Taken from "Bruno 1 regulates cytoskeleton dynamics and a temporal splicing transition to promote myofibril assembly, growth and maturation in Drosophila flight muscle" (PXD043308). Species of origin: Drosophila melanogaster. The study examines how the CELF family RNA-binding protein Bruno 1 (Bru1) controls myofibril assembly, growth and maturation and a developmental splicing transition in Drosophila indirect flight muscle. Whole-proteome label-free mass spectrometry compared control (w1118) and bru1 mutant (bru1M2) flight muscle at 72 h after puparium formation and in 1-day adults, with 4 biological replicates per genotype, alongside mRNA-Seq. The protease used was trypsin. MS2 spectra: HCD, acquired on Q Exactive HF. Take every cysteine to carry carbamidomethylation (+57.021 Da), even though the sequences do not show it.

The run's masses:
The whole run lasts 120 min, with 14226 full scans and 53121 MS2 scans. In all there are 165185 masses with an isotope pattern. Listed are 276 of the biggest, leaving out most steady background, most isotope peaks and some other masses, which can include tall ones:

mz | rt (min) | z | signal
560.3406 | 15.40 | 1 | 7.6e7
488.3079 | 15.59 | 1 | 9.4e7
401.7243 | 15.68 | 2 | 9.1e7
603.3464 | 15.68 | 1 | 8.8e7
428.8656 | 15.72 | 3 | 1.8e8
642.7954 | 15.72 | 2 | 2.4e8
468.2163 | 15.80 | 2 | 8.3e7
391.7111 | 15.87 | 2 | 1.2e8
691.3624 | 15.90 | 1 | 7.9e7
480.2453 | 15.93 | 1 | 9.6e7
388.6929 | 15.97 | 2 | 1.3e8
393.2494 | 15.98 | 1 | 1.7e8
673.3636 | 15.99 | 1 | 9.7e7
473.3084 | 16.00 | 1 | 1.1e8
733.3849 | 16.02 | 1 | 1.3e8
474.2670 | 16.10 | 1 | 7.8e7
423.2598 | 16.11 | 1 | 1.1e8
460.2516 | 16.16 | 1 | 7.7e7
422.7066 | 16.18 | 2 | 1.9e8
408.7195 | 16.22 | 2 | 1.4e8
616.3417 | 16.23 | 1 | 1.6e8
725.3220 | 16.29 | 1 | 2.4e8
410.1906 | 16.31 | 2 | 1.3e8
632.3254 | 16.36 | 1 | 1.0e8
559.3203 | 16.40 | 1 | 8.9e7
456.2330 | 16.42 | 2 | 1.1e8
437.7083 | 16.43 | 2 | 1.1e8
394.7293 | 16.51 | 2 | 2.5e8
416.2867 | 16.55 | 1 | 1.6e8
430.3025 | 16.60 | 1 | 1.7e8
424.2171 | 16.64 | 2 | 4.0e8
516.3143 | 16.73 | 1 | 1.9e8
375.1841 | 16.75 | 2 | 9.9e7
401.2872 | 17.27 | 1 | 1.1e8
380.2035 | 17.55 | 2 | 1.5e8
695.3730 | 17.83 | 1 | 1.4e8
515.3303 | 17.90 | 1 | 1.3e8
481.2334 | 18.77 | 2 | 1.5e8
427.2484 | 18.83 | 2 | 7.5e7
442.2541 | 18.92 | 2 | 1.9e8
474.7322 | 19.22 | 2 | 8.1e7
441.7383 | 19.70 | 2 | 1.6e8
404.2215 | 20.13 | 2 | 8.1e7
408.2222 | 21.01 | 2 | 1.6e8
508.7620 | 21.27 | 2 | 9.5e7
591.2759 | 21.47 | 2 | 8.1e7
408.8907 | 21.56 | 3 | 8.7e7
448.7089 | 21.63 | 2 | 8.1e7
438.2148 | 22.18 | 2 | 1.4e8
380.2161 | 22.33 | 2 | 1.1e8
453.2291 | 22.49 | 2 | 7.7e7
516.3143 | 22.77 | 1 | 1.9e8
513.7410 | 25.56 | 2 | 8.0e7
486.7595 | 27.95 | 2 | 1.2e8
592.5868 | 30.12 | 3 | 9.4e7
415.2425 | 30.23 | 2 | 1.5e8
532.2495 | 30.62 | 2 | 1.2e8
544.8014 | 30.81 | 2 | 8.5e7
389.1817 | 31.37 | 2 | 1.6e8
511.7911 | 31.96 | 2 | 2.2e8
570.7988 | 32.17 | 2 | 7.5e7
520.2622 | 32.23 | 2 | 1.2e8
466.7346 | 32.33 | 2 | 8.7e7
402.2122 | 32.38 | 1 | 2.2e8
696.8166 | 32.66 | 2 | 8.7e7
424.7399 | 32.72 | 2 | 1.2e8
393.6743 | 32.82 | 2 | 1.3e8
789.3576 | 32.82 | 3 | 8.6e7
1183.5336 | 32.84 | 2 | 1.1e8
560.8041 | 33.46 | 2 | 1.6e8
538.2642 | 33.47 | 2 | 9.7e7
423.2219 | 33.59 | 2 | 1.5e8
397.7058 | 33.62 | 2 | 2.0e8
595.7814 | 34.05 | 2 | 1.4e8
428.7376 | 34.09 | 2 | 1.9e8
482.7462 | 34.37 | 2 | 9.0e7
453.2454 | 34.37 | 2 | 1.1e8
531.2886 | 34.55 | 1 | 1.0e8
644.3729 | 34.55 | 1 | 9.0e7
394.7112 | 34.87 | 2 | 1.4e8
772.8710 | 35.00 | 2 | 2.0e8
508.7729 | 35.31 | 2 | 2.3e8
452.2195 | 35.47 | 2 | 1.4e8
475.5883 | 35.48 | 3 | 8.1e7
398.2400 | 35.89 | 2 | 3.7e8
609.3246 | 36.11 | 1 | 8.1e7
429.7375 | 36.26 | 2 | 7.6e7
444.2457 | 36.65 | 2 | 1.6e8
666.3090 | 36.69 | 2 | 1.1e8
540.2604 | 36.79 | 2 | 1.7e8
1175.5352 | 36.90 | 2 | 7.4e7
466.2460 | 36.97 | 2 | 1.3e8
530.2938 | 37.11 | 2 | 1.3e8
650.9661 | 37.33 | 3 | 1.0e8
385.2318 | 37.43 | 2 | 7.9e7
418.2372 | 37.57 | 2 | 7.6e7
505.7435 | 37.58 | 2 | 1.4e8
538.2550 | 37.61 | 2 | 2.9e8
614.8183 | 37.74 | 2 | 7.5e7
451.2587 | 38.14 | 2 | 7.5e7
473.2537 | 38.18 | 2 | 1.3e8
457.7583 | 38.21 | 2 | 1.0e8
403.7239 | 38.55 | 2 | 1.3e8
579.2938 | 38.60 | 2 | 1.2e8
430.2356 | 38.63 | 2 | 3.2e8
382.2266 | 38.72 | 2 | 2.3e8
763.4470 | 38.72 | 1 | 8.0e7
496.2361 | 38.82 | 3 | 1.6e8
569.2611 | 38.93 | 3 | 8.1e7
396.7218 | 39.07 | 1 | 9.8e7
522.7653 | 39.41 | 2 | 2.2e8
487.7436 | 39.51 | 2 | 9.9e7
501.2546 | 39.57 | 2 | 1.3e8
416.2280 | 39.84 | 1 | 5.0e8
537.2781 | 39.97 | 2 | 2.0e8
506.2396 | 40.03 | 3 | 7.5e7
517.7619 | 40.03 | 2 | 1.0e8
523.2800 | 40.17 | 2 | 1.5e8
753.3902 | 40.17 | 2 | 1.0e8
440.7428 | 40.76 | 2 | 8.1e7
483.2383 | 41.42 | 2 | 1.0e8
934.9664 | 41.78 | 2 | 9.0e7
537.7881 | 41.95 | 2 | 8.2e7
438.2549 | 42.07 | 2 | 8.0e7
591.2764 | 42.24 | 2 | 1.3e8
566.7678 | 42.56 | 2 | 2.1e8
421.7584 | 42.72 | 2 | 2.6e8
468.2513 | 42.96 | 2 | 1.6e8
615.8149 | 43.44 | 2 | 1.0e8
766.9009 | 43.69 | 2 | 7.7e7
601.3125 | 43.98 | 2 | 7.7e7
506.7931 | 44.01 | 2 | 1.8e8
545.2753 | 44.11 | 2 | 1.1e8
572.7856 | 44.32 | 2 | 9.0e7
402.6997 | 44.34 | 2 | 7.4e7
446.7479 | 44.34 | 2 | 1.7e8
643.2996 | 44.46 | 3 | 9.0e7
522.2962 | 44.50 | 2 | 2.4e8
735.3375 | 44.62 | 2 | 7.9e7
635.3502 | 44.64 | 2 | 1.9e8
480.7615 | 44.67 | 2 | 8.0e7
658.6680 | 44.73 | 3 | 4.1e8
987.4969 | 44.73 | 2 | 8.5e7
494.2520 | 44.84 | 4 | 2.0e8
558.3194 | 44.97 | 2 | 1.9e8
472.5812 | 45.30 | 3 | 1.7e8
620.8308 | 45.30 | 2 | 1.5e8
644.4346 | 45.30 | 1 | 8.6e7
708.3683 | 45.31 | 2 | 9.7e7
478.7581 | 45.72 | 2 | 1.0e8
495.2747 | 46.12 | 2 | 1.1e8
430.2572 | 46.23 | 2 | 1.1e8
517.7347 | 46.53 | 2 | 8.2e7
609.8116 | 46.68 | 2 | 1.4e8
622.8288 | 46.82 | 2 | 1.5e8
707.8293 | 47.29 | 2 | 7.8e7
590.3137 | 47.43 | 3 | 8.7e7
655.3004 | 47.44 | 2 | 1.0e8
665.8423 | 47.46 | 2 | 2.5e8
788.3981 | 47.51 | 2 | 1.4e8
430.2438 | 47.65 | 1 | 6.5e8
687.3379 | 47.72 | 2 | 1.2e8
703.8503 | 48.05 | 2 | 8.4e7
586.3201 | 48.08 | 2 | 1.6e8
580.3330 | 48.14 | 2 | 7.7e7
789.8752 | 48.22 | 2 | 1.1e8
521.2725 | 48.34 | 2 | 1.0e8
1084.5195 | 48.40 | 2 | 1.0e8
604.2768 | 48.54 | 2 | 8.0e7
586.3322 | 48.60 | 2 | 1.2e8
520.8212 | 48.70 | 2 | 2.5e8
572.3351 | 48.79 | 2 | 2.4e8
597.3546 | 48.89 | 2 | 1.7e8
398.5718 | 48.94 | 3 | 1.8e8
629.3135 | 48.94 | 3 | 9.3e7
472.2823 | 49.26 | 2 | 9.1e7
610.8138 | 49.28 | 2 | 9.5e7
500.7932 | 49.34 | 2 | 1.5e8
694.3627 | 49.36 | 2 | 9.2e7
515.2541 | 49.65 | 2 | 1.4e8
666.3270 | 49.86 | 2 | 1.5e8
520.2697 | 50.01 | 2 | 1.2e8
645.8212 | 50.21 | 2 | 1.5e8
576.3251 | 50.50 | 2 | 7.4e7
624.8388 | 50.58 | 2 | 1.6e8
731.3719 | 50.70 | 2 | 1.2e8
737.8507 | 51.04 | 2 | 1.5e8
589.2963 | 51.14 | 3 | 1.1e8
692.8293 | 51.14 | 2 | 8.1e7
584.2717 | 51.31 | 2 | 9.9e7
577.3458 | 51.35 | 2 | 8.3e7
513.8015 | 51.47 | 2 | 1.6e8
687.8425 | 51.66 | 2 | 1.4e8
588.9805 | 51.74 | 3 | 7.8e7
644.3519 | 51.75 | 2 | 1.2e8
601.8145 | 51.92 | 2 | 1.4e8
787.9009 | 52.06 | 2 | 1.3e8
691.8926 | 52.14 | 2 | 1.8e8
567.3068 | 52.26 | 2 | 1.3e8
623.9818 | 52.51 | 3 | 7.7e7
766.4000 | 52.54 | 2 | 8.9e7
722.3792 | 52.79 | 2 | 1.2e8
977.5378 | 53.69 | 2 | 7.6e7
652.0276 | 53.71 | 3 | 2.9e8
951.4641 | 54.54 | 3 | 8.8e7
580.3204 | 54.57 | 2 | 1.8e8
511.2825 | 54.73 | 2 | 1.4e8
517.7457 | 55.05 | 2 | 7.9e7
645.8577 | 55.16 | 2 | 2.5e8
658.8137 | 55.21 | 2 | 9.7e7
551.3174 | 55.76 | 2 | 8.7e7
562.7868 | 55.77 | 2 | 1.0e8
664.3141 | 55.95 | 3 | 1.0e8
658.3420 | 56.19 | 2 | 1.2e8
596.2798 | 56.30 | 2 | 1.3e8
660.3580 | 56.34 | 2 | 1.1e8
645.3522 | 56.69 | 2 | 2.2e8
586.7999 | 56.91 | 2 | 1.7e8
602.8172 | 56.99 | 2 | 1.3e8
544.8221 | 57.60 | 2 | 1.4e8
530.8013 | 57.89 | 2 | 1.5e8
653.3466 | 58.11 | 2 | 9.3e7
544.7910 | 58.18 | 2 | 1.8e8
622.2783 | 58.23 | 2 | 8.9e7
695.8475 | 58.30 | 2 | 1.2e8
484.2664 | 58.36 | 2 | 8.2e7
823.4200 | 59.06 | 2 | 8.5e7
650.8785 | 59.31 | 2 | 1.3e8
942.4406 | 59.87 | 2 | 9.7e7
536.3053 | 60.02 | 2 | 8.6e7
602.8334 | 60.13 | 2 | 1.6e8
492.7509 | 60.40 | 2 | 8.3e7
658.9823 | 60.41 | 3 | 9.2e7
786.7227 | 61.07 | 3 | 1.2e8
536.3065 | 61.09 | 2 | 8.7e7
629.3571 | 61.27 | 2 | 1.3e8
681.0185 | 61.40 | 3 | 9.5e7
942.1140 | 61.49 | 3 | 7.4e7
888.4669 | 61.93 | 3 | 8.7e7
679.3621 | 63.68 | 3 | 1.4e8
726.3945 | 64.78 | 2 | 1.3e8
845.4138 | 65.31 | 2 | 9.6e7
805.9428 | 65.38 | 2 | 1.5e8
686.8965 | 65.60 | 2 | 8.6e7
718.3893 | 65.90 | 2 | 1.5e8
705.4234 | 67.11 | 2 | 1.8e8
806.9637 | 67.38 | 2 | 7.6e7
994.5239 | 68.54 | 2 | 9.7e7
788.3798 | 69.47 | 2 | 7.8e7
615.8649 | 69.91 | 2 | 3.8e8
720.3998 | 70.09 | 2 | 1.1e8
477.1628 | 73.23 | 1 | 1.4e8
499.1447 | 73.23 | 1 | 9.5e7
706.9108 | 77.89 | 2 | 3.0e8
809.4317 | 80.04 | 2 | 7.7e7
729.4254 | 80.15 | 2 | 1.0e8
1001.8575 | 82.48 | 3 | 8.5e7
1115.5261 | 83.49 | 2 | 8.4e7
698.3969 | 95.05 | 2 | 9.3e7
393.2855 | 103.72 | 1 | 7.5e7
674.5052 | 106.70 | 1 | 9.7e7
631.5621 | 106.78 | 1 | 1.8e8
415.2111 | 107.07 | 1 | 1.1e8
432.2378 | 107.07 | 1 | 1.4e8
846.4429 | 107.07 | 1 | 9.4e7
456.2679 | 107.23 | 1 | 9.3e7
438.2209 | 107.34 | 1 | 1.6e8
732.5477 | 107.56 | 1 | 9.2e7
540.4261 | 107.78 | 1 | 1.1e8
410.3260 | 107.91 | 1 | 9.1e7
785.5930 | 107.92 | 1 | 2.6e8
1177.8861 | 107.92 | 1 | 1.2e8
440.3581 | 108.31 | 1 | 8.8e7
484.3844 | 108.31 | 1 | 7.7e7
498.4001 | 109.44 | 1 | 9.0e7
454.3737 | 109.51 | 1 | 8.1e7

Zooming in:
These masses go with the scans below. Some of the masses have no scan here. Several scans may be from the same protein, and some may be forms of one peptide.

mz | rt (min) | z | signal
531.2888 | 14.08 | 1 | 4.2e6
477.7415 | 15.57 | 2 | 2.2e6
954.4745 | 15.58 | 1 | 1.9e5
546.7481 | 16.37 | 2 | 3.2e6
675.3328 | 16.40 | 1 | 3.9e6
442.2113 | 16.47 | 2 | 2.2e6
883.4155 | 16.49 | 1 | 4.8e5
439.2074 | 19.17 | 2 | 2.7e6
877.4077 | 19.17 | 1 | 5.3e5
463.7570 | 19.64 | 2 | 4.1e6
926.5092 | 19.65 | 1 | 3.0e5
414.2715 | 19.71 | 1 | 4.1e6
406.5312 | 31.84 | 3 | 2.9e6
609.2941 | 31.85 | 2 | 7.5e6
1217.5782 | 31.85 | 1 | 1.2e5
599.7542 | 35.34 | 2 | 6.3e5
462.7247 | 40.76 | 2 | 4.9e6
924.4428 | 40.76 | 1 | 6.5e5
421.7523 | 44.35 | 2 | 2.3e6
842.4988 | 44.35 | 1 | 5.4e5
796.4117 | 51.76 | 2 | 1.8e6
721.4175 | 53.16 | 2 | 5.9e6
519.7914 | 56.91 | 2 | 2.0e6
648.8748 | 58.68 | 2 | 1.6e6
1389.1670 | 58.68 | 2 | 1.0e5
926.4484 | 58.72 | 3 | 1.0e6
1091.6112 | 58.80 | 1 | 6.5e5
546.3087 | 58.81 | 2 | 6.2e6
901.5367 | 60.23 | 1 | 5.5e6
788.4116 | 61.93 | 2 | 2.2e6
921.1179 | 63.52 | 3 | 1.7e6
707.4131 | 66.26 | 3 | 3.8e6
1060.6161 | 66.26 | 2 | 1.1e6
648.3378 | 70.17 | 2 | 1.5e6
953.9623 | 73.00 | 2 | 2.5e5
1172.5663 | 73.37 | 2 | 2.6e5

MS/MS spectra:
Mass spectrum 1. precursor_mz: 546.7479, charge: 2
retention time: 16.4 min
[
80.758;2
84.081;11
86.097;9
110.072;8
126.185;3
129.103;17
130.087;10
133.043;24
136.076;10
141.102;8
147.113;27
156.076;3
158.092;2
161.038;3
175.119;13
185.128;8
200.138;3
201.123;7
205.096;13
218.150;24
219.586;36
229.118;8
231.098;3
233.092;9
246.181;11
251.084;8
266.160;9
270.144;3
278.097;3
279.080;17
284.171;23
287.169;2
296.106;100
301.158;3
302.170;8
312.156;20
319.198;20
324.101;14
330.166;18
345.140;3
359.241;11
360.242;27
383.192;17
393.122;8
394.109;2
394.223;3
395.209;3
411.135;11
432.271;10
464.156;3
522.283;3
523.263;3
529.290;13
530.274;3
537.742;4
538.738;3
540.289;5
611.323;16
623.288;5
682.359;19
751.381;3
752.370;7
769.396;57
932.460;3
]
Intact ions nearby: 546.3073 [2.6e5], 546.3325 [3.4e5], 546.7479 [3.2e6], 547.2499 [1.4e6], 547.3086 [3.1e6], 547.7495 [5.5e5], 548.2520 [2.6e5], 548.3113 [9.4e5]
Assigned peaks: imm K-NH3 84.081 | imm H 110.072 | y1-H2O 129.103 | y1-NH3 130.087 | a1 133.043 | imm Y 136.076 | y1 147.113 | y2-H2O 266.160 | y2 284.171 | a2 296.106 | b2 324.101 | b3-H2O 393.122 | y3-H2O 394.223 | y3-NH3 395.209 | b3 411.135 | b4-H2O 464.156 | y4-H2O 522.283 | y4-NH3 523.263 | parent-H2O²⁺ 537.742 | y4 540.289 | y5 611.323 | y6 682.359 | y7-H2O 751.381 | y7-NH3 752.370 | y7 769.396 | y8 932.460
Putative peptide: CYSAAQQHK
Assignment confidence: 99%

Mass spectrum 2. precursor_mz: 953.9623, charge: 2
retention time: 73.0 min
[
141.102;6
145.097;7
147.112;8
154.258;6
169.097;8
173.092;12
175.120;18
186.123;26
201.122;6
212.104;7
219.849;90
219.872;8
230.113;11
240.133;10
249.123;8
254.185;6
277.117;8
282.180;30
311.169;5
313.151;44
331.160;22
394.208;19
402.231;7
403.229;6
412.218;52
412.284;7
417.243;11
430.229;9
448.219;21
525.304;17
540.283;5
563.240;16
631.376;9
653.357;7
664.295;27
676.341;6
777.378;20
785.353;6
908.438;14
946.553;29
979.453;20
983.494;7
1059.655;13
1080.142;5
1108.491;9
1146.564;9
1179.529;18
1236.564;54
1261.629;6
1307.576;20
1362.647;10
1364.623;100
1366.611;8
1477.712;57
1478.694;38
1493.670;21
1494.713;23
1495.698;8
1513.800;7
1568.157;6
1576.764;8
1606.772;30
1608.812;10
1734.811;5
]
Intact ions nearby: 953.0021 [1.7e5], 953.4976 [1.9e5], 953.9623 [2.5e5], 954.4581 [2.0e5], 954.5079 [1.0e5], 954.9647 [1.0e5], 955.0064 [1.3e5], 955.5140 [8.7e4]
Assigned peaks: a2 145.097 | y1 147.112 | b2 173.092 | internal TV 201.122 | b3-H2O 212.104 | b3 230.113 | b4-H2O 313.151 | b4 331.160 | a5 402.231 | b5-H2O 412.218 | b5 430.229 | y3 448.219 | b6-H2O 525.304 | y4 563.240 | b8-H2O 653.357 | y5 664.295 | y6 777.378 | y8 979.453 | y9 1108.491 | y10 1179.529 | y11 1236.564 | y12 1307.576 | y13 1364.623 | y14 1477.712 | y15 1576.764 | y17 1734.811
Putative peptide: TAGTVIGAGAEAMLTDWDK
Assignment confidence: 99%

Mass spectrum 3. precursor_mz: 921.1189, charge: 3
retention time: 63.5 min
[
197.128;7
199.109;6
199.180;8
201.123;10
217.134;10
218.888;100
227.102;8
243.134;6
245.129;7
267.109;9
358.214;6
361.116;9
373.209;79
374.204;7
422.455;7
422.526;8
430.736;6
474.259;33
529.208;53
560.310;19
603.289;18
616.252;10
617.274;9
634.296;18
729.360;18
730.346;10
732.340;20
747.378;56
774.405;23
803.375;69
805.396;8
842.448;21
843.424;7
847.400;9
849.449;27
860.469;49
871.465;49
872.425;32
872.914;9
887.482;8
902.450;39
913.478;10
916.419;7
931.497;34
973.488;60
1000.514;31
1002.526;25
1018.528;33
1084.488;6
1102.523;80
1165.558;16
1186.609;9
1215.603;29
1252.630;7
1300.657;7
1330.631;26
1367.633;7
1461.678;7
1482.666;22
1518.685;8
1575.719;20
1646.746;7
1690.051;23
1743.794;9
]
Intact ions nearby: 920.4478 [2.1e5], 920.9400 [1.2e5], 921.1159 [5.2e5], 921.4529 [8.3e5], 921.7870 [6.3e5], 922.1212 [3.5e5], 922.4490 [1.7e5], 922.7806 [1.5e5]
Assigned peaks: internal PV 197.128 | internal TP 199.109 | internal PE 227.102 | internal IE 243.134 | b2 267.109 | internal GGMD 361.116 | y3 373.209 | b8²⁺ 430.736 | y4 474.259 | internal PAGGMD 529.208 | y5 603.289 | b6-NH3 617.274 | b6 634.296 | b7-H2O 729.360 | b7-NH3 730.346 | y6 732.340 | b7 747.378 | y7 803.375 | b8-H2O 842.448 | b8-NH3 843.424 | b8 860.469 | y17²⁺ 872.425 | y8 902.450 | b9-H2O 913.478 | b9 931.497 | y9 973.488 | b10-H2O 1000.514 | b10 1018.528 | y10 1102.523 | b12 1186.609 | y11 1215.603 | b14 1300.657 | y12 1330.631 | y13 1461.678 | y14 1518.685 | y15 1575.719 | y16 1646.746 | y17 1743.794
Putative peptide: EHNGPVLIASPAGGMDIEAVAEETPEK
Assignment confidence: 99%

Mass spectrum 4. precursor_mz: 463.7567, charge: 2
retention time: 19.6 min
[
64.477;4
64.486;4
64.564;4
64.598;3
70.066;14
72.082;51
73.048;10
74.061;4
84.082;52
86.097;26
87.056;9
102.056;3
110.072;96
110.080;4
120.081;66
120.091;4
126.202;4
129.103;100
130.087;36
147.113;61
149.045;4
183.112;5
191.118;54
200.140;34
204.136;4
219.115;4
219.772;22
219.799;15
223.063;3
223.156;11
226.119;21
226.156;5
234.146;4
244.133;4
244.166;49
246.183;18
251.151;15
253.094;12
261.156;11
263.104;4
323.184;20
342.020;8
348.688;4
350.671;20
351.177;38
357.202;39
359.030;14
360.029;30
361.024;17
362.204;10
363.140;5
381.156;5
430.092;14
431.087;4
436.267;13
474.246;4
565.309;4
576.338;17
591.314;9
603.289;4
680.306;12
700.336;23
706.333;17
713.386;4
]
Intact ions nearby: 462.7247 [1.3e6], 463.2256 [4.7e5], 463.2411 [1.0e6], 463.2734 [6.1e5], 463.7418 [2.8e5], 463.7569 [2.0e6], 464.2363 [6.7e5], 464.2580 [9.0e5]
Assigned peaks: imm V 72.082 | imm T 74.061 | imm K-NH3 84.082 | imm L/I 86.097 | a2 87.056 | imm H 110.072 | y1-H2O 129.103 | y1-NH3 130.087 | y1 147.113 | y2 261.156 | a4 323.184 | y6-NH3²⁺ 348.688 | b4 351.177 | y6²⁺ 357.202 | y3 362.204 | b6 565.309 | y5 576.338
Putative peptide: GGVHITTNK
Assignment confidence: 98%

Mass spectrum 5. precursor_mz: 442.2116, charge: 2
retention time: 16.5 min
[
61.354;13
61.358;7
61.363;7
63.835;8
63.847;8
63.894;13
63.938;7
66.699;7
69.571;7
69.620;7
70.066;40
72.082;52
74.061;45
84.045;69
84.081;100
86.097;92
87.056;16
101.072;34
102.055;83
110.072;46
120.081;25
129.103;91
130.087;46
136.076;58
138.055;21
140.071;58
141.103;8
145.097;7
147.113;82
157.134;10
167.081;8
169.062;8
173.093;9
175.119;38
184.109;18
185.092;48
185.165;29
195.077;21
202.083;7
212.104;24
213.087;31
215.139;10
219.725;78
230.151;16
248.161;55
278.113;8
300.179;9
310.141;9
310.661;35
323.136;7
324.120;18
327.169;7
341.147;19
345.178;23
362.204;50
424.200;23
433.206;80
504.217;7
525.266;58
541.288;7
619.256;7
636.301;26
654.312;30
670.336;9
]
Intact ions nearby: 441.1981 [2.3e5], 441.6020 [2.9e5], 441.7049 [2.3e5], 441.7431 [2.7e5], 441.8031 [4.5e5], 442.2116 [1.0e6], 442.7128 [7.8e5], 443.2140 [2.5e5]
Assigned peaks: imm T 74.061 | imm E-H2O 84.045 | imm K-NH3 84.081 | imm N 87.056 | a1 101.072 | imm E 102.055 | y1-H2O 129.103 | y1-NH3 130.087 | imm Y 136.076 | y1 147.113 | b2-H2O 212.104 | b2-NH3 213.087 | y2-H2O 230.151 | y2 248.161 | b3-H2O 341.147 | y3-NH3 345.178 | y3 362.204 | parent-H2O²⁺ 433.206 | y4 525.266 | y5-H2O 636.301 | y5 654.312
Putative peptide: QTEYNTK
Assignment confidence: 99%

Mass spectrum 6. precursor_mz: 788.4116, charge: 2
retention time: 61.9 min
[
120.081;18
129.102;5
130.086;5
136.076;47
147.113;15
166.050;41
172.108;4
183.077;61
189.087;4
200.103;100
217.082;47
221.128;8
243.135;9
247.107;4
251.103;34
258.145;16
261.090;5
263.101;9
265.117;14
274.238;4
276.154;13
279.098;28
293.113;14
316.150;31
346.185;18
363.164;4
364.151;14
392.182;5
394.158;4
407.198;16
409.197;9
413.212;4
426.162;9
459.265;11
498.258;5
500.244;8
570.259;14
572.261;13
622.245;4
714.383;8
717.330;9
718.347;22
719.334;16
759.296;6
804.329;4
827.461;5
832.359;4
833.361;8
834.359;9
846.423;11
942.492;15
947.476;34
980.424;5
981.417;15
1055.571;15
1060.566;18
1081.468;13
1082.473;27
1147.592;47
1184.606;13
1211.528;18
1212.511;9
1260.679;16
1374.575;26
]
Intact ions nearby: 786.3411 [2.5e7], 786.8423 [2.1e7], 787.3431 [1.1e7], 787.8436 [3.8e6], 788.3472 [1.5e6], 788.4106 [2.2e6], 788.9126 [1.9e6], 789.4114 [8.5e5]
Assigned peaks: a2 189.087 | b2 217.082 | b3 316.150 | y3 346.185 | y4 459.265 | b5-H2O 498.258 | y7 846.423 | y8 947.476 | y9 1060.566 | y10 1147.592 | y11 1260.679
Putative peptide: SEVLSLTQQMIGNR
Assignment confidence: 99%
Apparently also in the isolation window: DYLELDLTLSHEK [z=2] - y1 147.113 | y2 276.154 | b2 279.098 | b3 392.182 | y3 413.212 | y4 500.244 | y6 714.383 | y7 827.461 | y8 942.492 | y9 1055.571

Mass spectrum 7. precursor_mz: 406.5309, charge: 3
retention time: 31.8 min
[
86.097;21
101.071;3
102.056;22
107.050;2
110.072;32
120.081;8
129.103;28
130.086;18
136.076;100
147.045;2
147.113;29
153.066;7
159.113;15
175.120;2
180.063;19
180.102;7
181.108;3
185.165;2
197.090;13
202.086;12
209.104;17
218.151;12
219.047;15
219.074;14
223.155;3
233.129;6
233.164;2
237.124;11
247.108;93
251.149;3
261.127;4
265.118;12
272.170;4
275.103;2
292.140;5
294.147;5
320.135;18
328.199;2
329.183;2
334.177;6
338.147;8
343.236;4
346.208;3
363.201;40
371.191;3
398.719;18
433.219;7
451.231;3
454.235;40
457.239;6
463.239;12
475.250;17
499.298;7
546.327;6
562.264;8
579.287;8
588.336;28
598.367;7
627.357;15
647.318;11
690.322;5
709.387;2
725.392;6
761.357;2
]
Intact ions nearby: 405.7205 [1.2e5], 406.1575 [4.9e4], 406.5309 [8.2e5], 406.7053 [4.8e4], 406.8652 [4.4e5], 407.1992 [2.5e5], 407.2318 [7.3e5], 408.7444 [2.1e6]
Assigned peaks: imm L/I 86.097 | imm Q 101.071 | a1 102.056 | imm H 110.072 | y1-H2O 129.103 | y1-NH3 130.086 | imm Y 136.076 | y1 147.113 | internal AH-CO 181.108 | internal AH 209.104 | y2 218.151 | internal HI-CO 223.155 | internal HI 251.149 | a2 265.118 | b2-H2O 275.103 | internal EAH-H2O 320.135 | y3-H2O 328.199 | y3-NH3 329.183 | internal EAH 338.147 | y3 346.208 | y6²⁺ 363.201 | internal IEQ 371.191 | y7²⁺ 398.719 | internal EAHI 451.231 | y8-H2O²⁺ 454.235 | y4-H2O 457.239 | y8²⁺ 463.239 | y4 475.250 | y5 588.336 | y6 725.392
Putative peptide: EYEAHIEQAK
Assignment confidence: 99%

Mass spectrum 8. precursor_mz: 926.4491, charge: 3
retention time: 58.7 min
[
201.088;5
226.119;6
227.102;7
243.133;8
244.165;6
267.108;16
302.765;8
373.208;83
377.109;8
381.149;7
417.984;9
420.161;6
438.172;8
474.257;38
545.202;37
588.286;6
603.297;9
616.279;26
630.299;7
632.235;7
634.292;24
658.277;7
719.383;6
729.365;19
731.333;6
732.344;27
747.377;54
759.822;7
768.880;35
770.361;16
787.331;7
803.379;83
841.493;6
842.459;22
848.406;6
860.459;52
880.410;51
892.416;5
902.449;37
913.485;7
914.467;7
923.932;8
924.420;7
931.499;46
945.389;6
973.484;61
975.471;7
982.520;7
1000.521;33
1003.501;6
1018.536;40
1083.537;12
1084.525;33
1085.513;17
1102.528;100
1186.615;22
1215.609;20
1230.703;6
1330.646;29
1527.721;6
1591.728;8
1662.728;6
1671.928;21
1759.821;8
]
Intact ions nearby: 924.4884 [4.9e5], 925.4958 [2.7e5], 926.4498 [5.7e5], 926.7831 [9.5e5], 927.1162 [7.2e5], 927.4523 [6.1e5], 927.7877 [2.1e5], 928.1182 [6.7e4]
Relative to scan 3, this peptide measures about 15.99 Da heavier. Shared peaks include that scan's y5, y6, y7, y8, y9, y10, y11 and y12. Moved by the same mass, divided by the ion's charge: scan 3's y15 to 1591.728, y16 to 1662.728, y17 to 1759.821, y17²⁺ to 880.410.
Assigned peaks: internal EA 201.088 | internal PAG 226.119 | internal PE 227.102 | internal IE 243.133 | b2 267.108 | y3 373.208 | b3 381.149 | b4-H2O 420.161 | b4 438.172 | y4 474.257 | internal PAGGM(ox)D 545.202 | y5 603.297 | b6-H2O 616.279 | b6 634.292 | a7 719.383 | b7-H2O 729.365 | y6 732.344 | b7 747.377 | y7 803.379 | b8-H2O 842.459 | y17-CH4SO²⁺ 848.406 | b8 860.459 | y17²⁺ 880.410 | y8 902.449 | b9-H2O 913.485 | b9-NH3 914.467 | y18²⁺ 923.932 | b9 931.499 | y9 973.484 | b10-H2O 1000.521 | b10 1018.536 | y10-H2O 1084.525 | y10-NH3 1085.513 | y10 1102.528 | b12 1186.615 | y11 1215.609 | y12 1330.646 | y15-CH4SO 1527.721 | y15 1591.728 | y16 1662.728 | y17 1759.821
Putative peptide: EHNGPVLIASPAGGM(ox)DIEAVAEETPEK
Assignment confidence: 99%

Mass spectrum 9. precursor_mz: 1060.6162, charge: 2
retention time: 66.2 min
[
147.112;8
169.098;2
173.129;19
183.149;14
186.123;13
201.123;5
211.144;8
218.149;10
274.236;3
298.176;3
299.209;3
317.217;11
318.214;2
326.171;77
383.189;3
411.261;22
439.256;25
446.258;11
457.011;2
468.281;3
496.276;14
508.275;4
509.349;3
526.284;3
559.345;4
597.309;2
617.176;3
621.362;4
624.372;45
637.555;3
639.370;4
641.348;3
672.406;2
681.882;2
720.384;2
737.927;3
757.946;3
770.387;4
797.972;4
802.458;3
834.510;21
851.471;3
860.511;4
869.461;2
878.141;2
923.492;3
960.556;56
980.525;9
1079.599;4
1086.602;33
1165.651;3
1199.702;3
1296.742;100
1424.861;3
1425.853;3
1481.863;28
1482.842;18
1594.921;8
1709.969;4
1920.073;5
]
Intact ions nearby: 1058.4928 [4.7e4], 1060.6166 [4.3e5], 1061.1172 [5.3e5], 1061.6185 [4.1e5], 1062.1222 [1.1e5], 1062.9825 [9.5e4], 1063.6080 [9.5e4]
Assigned peaks: y1 147.112 | a2 173.129 | internal PL-CO 183.149 | internal GK 186.123 | b2 201.123 | internal PL 211.144 | y2 218.149 | b3 298.176 | y3-H2O 299.209 | y3 317.217 | internal PLD 326.171 | b4 411.261 | internal PLDI 439.256 | y4 446.258 | internal PLDIG 496.276 | b5-H2O 508.275 | b5 526.284 | y5 559.345 | b6-H2O 621.362 | internal PLDIGK 624.372 | b6 639.370 | internal PESTLL 641.348 | y15²⁺ 797.972 | y8 860.511 | y18²⁺ 960.556 | y10 1086.602 | y11 1199.702 | y12 1296.742 | y14 1481.863 | y15 1594.921 | y16 1709.969 | y18 1920.073
Putative peptide: TVPLDIGKPIPESTLLEVAK
Assignment confidence: 99%

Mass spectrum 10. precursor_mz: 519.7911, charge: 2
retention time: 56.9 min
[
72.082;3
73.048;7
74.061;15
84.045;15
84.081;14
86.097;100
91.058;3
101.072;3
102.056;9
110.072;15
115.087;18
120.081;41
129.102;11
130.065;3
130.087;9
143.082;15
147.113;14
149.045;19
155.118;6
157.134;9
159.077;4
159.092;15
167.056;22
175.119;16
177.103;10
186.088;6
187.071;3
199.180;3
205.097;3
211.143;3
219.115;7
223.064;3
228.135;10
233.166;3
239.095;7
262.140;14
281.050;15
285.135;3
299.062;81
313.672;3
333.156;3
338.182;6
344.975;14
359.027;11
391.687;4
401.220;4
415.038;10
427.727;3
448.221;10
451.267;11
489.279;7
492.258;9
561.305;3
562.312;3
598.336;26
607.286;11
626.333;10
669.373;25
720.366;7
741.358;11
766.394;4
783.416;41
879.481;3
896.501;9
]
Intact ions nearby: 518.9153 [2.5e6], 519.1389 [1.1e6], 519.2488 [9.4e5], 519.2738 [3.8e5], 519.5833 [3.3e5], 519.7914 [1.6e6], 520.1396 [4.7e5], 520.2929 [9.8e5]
Assigned peaks: imm L/I 86.097 | a2 115.087 | imm F 120.081 | b2 143.082 | y1 175.119 | internal NAF 333.156 | y2 338.182 | y3 451.267 | y4 598.336 | y5 669.373 | y6-NH3 766.394 | y6 783.416 | y7-NH3 879.481 | y7 896.501
Putative peptide: AALNAFLYR
Assignment confidence: 99%

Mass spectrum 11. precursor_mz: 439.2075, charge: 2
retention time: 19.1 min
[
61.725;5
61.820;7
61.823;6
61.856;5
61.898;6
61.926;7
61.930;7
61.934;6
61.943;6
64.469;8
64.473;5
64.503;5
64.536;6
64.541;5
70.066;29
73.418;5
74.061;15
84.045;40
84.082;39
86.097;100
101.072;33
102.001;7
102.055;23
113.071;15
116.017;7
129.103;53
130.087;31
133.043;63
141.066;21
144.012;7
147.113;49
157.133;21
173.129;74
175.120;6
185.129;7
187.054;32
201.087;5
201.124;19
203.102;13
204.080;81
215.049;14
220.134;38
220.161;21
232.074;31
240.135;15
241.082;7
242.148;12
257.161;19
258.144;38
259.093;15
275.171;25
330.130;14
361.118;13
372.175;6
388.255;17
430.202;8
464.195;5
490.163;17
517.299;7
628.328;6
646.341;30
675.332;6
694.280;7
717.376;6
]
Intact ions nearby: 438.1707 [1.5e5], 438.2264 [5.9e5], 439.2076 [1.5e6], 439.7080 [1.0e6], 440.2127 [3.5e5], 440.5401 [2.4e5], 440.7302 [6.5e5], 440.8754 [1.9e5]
Assigned peaks: imm E-H2O 84.045 | imm K-NH3 84.082 | imm L/I 86.097 | imm Q 101.072 | imm E 102.055 | y1-H2O 129.103 | y1-NH3 130.087 | a1 133.043 | y1 147.113 | internal AE 201.087 | a2 204.080 | b2 232.074 | internal EE-H2O 241.082 | internal IQ 242.148 | y2-H2O 257.161 | y2-NH3 258.144 | internal EE 259.093 | y2 275.171 | internal AEE 330.130 | b3 361.118 | internal EEI 372.175 | y3 388.255 | parent-H2O²⁺ 430.202 | b4 490.163 | y4 517.299 | y5-H2O 628.328 | y5 646.341 | y6 717.376
Putative peptide: CAEEIQK
Assignment confidence: 99%

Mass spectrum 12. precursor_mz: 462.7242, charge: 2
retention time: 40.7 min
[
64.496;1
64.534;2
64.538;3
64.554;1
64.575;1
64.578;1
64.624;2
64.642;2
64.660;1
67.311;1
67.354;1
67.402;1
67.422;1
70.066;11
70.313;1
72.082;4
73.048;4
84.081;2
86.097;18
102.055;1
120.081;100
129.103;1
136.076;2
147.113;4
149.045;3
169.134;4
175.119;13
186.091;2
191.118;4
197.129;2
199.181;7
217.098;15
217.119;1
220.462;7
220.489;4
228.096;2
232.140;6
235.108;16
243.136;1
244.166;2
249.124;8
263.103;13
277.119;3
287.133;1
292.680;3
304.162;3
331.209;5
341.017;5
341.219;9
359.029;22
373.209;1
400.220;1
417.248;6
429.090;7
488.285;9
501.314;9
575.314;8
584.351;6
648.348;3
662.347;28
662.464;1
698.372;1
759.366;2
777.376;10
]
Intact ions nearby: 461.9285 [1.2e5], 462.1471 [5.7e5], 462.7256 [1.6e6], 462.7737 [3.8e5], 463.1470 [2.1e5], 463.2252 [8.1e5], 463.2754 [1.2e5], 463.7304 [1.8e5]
Assigned peaks: imm L/I 86.097 | imm E 102.055 | imm F 120.081 | y1 175.119 | a2 235.108 | internal LE 243.136 | b2 263.103 | y2-NH3 287.133 | y2 304.162 | y3-NH3 400.220 | y3 417.248 | y4 488.285 | y5 575.314 | y6 662.347 | y7-H2O 759.366 | y7 777.376
Putative peptide: FDSSALER
Assignment confidence: 99%

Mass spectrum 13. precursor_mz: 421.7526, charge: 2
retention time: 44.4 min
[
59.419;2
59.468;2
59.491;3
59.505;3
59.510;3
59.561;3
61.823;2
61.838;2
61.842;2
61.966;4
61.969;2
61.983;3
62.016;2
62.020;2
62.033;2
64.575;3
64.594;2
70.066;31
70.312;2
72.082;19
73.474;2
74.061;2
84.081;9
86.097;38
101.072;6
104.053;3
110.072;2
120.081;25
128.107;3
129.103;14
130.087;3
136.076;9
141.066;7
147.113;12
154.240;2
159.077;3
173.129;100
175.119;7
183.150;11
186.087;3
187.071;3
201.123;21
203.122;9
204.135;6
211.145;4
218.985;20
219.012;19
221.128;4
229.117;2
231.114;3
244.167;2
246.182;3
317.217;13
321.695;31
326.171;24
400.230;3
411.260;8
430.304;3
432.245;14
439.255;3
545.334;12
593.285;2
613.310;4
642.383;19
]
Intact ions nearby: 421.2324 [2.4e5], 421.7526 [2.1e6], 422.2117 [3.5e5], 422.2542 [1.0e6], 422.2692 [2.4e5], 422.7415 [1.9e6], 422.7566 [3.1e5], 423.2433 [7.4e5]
Against scan 9, this peptide measures about 1277.73 Da lighter. Shared peaks include that scan's b2, b4 and y1. Shifted by that mass, divided by the ion's charge: that scan's y14 to 204.135 (y2 here), y16 to 432.245 (y4 here), y18²⁺ to 321.695 (y6²⁺ here).
Assigned peaks: imm P 70.066 | imm V 72.082 | a1 74.061 | imm K-NH3 84.081 | imm L/I 86.097 | y1-H2O 129.103 | y1-NH3 130.087 | y1 147.113 | a2 173.129 | internal PL-CO 183.150 | b2 201.123 | y2 204.135 | internal PL 211.145 | internal LD 229.117 | y3 317.217 | y6²⁺ 321.695 | internal PLD 326.171 | b4 411.260 | y4 432.245 | internal PLDI 439.255 | y5 545.334 | y6 642.383
Putative peptide: TVPLDIGK
Assignment confidence: 99%

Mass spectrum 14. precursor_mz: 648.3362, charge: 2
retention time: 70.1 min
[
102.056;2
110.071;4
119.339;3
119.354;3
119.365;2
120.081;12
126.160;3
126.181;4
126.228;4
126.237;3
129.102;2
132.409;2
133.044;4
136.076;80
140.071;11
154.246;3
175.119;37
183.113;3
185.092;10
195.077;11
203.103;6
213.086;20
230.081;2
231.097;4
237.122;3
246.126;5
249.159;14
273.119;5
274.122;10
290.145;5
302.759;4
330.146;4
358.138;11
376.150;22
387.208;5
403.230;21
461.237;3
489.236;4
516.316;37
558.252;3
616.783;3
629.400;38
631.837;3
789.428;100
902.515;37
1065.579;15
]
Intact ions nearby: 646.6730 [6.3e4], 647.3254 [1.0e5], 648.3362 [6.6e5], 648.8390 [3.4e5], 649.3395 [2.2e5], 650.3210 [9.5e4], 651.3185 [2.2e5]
Assigned peaks: a1 102.056 | imm C(cam) 133.044 | imm Y 136.076 | y1 175.119 | a2 203.103 | b2-H2O 213.086 | b2 231.097 | internal LC-CO 246.126 | y2-NH3 273.119 | internal LC 274.122 | y2 290.145 | b3-H2O 376.150 | internal LCI 387.208 | y3 403.230 | b4-H2O 489.236 | y4 516.316 | y5 629.400 | y6 789.428 | y7 902.515 | y8 1065.579
Putative peptide: ETYLCILLDR
Assignment confidence: 99%

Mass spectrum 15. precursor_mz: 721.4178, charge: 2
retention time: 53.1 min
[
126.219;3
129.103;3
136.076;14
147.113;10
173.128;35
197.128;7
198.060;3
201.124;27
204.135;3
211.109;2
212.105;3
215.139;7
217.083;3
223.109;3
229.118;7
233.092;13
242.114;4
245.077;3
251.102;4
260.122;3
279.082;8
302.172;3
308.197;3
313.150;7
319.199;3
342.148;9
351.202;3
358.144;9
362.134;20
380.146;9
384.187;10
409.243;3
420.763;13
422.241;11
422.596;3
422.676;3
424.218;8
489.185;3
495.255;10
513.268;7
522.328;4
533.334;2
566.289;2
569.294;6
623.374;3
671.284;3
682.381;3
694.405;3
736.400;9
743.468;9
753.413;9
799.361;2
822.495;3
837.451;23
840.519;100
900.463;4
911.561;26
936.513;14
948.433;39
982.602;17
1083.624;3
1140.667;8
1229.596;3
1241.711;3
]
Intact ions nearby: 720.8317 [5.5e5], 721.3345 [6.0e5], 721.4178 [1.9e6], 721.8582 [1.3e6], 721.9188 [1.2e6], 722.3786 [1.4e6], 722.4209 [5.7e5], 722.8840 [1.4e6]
Assigned peaks: y1-H2O 129.103 | y1 147.113 | a2 173.128 | internal IT-H2O 197.128 | b2 201.124 | internal IT 215.139 | b3 302.172 | internal PPL 308.197 | y3 319.199 | internal PPLT 409.243 | y8²⁺ 420.763 | b6-H2O 513.268 | internal PPLTL 522.328 | y5 533.334 | internal PPLTLT 623.374 | y7 743.468 | y8 840.519 | y9 911.561 | y10 982.602 | y12 1140.667 | y13 1241.711
Putative peptide: SITGTAAPPLTLTAK
Assignment confidence: 99%

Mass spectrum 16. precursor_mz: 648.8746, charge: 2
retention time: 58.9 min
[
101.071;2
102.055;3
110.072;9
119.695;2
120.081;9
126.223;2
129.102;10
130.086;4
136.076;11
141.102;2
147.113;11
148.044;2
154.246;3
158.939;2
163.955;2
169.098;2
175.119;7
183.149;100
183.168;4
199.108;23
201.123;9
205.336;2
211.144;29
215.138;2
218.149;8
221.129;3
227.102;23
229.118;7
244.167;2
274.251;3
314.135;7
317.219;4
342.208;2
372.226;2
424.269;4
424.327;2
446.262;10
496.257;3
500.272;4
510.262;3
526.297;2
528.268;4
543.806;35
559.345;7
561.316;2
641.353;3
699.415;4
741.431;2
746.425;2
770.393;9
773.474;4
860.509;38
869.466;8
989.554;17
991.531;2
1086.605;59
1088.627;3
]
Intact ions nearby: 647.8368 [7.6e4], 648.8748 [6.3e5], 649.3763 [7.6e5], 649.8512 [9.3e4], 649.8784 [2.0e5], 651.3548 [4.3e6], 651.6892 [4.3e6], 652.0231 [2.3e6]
Against scan 9, this peptide measures about 823.48 Da lighter. The peaks in common include scan 9's y1, y2, y3, y4, y5, y8 and y10.
Assigned peaks: imm E 102.055 | y1-H2O 129.102 | y1-NH3 130.086 | y1 147.113 | a2 183.149 | internal PE-CO 199.108 | y2-NH3 201.123 | b2 211.144 | internal TL 215.138 | y2 218.149 | internal PE 227.102 | internal EV 229.118 | internal PES 314.135 | y3 317.219 | y4 446.262 | internal PESTL 528.268 | y10²⁺ 543.806 | y5 559.345 | internal PESTLL 641.353 | y7 773.474 | y8 860.509 | y9 989.554 | y10 1086.605
Putative peptide: PIPESTLLEVAK
Assignment confidence: 99%

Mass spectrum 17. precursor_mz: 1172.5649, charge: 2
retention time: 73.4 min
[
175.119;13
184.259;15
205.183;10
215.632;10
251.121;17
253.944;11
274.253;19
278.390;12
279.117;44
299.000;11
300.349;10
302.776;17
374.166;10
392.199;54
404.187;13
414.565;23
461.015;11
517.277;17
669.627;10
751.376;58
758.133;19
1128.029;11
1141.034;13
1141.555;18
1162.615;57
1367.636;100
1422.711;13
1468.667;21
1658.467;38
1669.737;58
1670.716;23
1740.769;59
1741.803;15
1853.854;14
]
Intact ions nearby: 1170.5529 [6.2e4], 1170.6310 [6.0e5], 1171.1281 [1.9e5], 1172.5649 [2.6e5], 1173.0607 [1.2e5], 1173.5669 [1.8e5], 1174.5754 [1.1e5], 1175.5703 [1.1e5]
Assigned peaks: y1 175.119 | a2 251.121 | b2 279.117 | internal ASNT 374.166 | b3 392.199 | y3 404.187 | y4 517.277 | y6 751.376 | y11 1367.636 | y12 1468.667 | y14 1669.737 | y15 1740.769 | y16 1853.854
Putative peptide: FMLVLASNTPEQFDYAINDR
Assignment confidence: 99%

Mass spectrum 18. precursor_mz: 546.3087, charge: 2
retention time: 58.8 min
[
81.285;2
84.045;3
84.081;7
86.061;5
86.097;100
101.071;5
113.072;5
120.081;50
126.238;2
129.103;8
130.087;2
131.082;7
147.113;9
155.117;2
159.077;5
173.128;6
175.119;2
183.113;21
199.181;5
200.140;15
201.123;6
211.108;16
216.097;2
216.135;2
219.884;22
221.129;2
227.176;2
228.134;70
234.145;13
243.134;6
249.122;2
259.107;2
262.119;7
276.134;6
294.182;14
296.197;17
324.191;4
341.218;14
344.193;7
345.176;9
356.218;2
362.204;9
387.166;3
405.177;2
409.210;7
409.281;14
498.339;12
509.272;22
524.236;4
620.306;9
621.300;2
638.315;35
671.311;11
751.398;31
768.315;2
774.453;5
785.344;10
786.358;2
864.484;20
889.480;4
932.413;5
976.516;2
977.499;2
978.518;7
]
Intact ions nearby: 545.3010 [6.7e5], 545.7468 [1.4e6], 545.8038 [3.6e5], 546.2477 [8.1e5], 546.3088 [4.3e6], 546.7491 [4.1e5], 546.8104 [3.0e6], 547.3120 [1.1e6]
Assigned peaks: imm E-H2O 84.045 | imm K-NH3 84.081 | imm L/I 86.097 | imm Q 101.071 | imm F 120.081 | y1-H2O 129.103 | y1-NH3 130.087 | y1 147.113 | internal LL-CO 199.181 | a2 200.140 | b2-NH3 211.108 | internal QS 216.097 | y2-H2O 216.135 | internal LL 227.176 | b2 228.134 | y2 234.145 | internal LE 243.134 | internal FQ 276.134 | b3-NH3 324.191 | b3 341.218 | y3-H2O 344.193 | y3-NH3 345.176 | internal LLE 356.218 | y3 362.204 | internal EFQ-H2O 387.166 | internal EFQ 405.177 | y4 509.272 | y5-H2O 620.306 | y5 638.315 | y6 751.398 | y7 864.484 | y8 978.518
Putative peptide: LNLLEFQSK
Assignment confidence: 99%

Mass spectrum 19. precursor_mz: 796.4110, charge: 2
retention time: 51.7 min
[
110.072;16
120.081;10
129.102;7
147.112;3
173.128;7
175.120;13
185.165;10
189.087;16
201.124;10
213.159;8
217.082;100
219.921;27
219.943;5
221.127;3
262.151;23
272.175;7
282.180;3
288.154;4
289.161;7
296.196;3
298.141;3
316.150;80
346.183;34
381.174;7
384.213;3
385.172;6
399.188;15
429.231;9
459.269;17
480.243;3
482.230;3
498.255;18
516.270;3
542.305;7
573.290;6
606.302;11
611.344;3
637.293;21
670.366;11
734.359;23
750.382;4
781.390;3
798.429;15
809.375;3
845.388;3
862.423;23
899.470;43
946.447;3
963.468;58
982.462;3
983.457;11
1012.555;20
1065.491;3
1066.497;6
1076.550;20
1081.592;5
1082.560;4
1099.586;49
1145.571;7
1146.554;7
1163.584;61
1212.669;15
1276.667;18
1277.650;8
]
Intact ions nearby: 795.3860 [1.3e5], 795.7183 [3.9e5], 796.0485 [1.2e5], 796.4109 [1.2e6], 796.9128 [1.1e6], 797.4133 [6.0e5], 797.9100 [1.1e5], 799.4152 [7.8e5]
Relative to scan 6, this peptide measures about 16.00 Da heavier. The peaks in common include scan 6's b2, b3, y3 and y4. Moved by the same mass: that scan's y7 to 862.423, y8 to 963.468, y9 to 1076.550, y10 to 1163.584, y11 to 1276.667.
Assigned peaks: internal LS-CO 173.128 | y1 175.120 | internal VL-CO 185.165 | a2 189.087 | internal LS 201.124 | internal VL 213.159 | b2 217.082 | a3 288.154 | y2 289.161 | b3-H2O 298.141 | b3 316.150 | y3 346.183 | b4 429.231 | y4 459.269 | b5-H2O 498.255 | b5 516.270 | y5-CH4SO 542.305 | y10-H2O²⁺ 573.290 | y5 606.302 | b6-H2O 611.344 | y6-CH4SO 670.366 | y6 734.359 | y7-NH3 845.388 | y7 862.423 | y8-CH4SO 899.470 | y8-NH3 946.447 | y8 963.468 | y9-CH4SO 1012.555 | y9 1076.550 | y10-CH4SO 1099.586 | y10-H2O 1145.571 | y10-NH3 1146.554 | y10 1163.584 | y11-CH4SO 1212.669 | y11 1276.667
Putative peptide: SEVLSLTQQM(ox)IGNR
Assignment confidence: 99%

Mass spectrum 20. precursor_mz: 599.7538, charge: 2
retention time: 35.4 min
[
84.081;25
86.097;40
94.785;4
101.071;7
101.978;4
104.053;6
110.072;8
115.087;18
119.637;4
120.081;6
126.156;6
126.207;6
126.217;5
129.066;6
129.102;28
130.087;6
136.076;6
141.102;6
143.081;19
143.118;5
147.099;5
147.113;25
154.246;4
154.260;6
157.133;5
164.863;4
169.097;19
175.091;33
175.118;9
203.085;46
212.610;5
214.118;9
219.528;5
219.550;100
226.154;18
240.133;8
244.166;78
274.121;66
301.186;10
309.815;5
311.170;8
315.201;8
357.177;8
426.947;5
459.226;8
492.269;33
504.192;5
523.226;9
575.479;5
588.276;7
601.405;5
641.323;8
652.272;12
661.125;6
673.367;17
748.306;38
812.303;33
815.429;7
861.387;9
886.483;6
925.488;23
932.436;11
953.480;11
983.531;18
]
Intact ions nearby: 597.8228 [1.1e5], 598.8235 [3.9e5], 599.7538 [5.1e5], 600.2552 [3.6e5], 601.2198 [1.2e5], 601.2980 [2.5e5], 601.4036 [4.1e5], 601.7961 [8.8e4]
Assigned peaks: imm L/I 86.097 | imm M 104.053 | a2 175.091 | y1 175.118 | b2 203.085 | b3 274.121 | y5 523.226 | y6-CH4SO 588.276 | y6 652.272 | y7-CH4SO 748.306 | y7 812.303 | y8-CH4SO 861.387
Putative peptide: MAALCEGM(ox)SGR
Assignment confidence: 99%

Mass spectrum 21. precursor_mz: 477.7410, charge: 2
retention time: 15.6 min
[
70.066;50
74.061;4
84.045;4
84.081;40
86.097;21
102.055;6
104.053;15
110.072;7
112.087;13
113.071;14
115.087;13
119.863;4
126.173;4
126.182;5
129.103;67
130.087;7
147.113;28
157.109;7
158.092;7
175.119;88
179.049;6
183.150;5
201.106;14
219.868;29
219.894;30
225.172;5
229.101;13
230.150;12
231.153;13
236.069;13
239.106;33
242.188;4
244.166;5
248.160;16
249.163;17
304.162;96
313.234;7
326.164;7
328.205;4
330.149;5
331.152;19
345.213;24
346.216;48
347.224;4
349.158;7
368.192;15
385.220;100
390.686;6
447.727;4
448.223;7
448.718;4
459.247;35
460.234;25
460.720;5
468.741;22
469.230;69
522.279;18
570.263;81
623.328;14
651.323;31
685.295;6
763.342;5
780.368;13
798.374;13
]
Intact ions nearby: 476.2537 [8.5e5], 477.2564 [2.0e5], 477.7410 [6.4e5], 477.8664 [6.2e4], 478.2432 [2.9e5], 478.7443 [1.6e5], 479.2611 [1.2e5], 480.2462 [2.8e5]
Assigned peaks: imm E-H2O 84.045 | imm L/I 86.097 | imm E 102.055 | imm H 110.072 | imm R-NH3 112.087 | y1-H2O 157.109 | y1-NH3 158.092 | y1 175.119 | y2 304.162 | b5²⁺ 326.164 | b3-NH3 368.192 | b3 385.220 | b6²⁺ 390.686 | parent-H2O²⁺ 468.741 | parent-NH3²⁺ 469.230 | b4 522.279 | y4 570.263 | a5 623.328 | b5 651.323 | y5 685.295 | b6-NH3 763.342 | b6 780.368 | y6 798.374
Putative peptide: RIDHEER
Assignment confidence: 99%

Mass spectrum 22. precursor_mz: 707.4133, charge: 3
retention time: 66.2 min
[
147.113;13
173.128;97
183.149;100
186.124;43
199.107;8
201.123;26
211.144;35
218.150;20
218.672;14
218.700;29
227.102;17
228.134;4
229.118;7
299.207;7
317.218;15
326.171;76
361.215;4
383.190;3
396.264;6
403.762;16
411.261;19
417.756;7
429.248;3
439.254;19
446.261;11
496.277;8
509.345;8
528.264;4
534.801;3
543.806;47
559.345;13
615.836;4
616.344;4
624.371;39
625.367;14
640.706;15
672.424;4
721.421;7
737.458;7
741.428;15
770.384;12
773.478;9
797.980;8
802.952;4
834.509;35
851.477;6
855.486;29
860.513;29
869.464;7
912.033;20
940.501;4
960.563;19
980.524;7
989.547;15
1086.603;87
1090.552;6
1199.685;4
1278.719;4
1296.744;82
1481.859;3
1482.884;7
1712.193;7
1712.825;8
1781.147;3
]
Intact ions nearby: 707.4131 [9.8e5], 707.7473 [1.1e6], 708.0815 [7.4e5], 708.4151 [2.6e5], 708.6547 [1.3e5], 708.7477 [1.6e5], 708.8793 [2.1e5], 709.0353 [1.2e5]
The same neutral mass as scan 9, at another charge and at about the same time. Recurring here: scan 9's y5, y8, y10, y11, y12, y14, y15²⁺ and y18²⁺.
Assigned peaks: y1 147.113 | a2 173.128 | internal PL-CO 183.149 | internal GK 186.124 | internal PE-CO 199.107 | b2 201.123 | internal PL 211.144 | y2 218.150 | internal PE 227.102 | internal LD 229.118 | y3-H2O 299.207 | y3 317.218 | internal PLD 326.171 | internal IGKP 396.264 | b4 411.261 | internal PLDI 439.254 | y4 446.261 | internal PLDIG 496.277 | internal PESTL 528.264 | y10-H2O²⁺ 534.801 | y10²⁺ 543.806 | y5 559.345 | internal PLDIGK 624.371 | y18³⁺ 640.706 | y6 672.424 | y14²⁺ 741.428 | y7 773.478 | y15²⁺ 797.980 | y16²⁺ 855.486 | y8 860.513 | y17²⁺ 912.033 | y18²⁺ 960.563 | y9 989.547 | y10 1086.603 | y11 1199.685 | y12-H2O 1278.719 | y12 1296.744 | y14 1481.859
Putative peptide: TVPLDIGKPIPESTLLEVAK
Assignment confidence: 99%

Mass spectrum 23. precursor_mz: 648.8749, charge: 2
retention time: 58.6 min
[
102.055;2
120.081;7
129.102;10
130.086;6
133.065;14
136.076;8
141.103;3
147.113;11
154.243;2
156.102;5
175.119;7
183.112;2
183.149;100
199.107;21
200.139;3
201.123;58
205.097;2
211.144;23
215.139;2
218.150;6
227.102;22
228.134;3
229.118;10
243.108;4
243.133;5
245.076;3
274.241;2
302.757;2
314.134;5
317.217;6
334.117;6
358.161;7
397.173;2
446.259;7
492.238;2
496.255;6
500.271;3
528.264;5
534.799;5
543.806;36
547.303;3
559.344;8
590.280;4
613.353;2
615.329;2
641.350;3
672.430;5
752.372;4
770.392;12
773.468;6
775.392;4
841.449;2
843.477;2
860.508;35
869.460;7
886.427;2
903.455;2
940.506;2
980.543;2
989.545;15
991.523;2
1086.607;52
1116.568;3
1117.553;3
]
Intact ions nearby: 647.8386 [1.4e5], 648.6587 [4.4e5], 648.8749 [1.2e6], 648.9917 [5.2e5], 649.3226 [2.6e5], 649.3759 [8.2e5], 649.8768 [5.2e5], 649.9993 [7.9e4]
Same precursor as scan 16 and at about the same time. The peaks in common include that scan's y3, y4, y5, y7, y8, y9, y10 and y10²⁺.
Assigned peaks: imm E 102.055 | y1-H2O 129.102 | y1-NH3 130.086 | y1 147.113 | a2 183.149 | internal PE-CO 199.107 | y2-H2O 200.139 | y2-NH3 201.123 | b2 211.144 | internal TL 215.139 | y2 218.150 | internal PE 227.102 | internal EV 229.118 | internal LE 243.133 | internal PES 314.134 | y3 317.217 | y4 446.259 | internal PESTL 528.264 | y10-H2O²⁺ 534.799 | y10²⁺ 543.806 | y5 559.344 | internal PESTLL 641.350 | y6 672.430 | y7 773.468 | y8-NH3 843.477 | y8 860.508 | y9 989.545 | y10 1086.607
Putative peptide: PIPESTLLEVAK
Assignment confidence: 99%

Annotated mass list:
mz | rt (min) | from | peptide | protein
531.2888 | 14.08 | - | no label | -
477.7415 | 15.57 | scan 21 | RIDHEER | bor
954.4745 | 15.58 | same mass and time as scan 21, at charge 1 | RIDHEER | bor
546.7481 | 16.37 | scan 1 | CYSAAQQHK | bor
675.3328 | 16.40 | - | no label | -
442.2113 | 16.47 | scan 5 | QTEYNTK | bor
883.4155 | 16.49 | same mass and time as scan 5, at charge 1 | QTEYNTK | bor
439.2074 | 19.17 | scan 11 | CAEEIQK | ScsbetaG
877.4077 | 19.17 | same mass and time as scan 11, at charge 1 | CAEEIQK | ScsbetaG
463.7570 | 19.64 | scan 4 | GGVHITTNK | ScsbetaG
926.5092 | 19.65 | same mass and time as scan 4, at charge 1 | GGVHITTNK | ScsbetaG
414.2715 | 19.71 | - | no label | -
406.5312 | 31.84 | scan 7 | EYEAHIEQAK | bor
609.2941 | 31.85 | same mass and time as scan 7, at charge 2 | EYEAHIEQAK | bor
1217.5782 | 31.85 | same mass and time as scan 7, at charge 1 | EYEAHIEQAK | bor
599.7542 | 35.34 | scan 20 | MAALCEGM(ox)SGR | bor
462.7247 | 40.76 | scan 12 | FDSSALER | bor
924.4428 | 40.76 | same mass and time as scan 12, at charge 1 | FDSSALER | bor
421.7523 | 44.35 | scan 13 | TVPLDIGK | ScsbetaG
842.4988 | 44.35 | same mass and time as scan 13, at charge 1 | TVPLDIGK | ScsbetaG
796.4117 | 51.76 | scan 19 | SEVLSLTQQM(ox)IGNR | ScsbetaG
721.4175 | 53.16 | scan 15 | SITGTAAPPLTLTAK | bor
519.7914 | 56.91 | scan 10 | AALNAFLYR | bor
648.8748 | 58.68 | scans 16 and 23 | PIPESTLLEVAK | ScsbetaG
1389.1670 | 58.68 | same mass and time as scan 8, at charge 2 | EHNGPVLIASPAGGM(ox)DIEAVAEETPEK | ScsbetaG
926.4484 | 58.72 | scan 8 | EHNGPVLIASPAGGM(ox)DIEAVAEETPEK | ScsbetaG
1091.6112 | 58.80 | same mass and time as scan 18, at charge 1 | LNLLEFQSK | ScsbetaG
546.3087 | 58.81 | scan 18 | LNLLEFQSK | ScsbetaG
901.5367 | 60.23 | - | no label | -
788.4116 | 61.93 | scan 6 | SEVLSLTQQMIGNR | ScsbetaG
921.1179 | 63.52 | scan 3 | EHNGPVLIASPAGGMDIEAVAEETPEK | ScsbetaG
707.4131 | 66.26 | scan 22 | TVPLDIGKPIPESTLLEVAK | ScsbetaG
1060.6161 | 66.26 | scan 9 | TVPLDIGKPIPESTLLEVAK | ScsbetaG
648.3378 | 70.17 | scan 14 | ETYLCILLDR | ScsbetaG
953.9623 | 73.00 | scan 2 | TAGTVIGAGAEAMLTDWDK | bor
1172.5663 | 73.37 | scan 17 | FMLVLASNTPEQFDYAINDR | bor

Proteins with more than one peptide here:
- Scans 1, 2, 5, 7, 10, 12, 15, 17, 20 and 21: 10 peptides of ATPase family AAA domain-containing protein 3A homolog (bor, Q9VEX6). These scans cover residues 56-63, 92-98, 101-110, 115-121, 234-252, 437-445, 453-472, 524-534, 564-572 and 588-602 of its 604 residues.
- Scans 3, 4, 6, 8, 9, 11, 13, 14, 16, 18, 19, 22 and 23: 9 peptides of Succinate--CoA ligase [GDP-forming] subunit beta, mitochondrial (ScsbetaG, Q9V470). These scans cover residues 23-31, 87-109, 136-172, 175-194 and 206-212 of its 416 residues.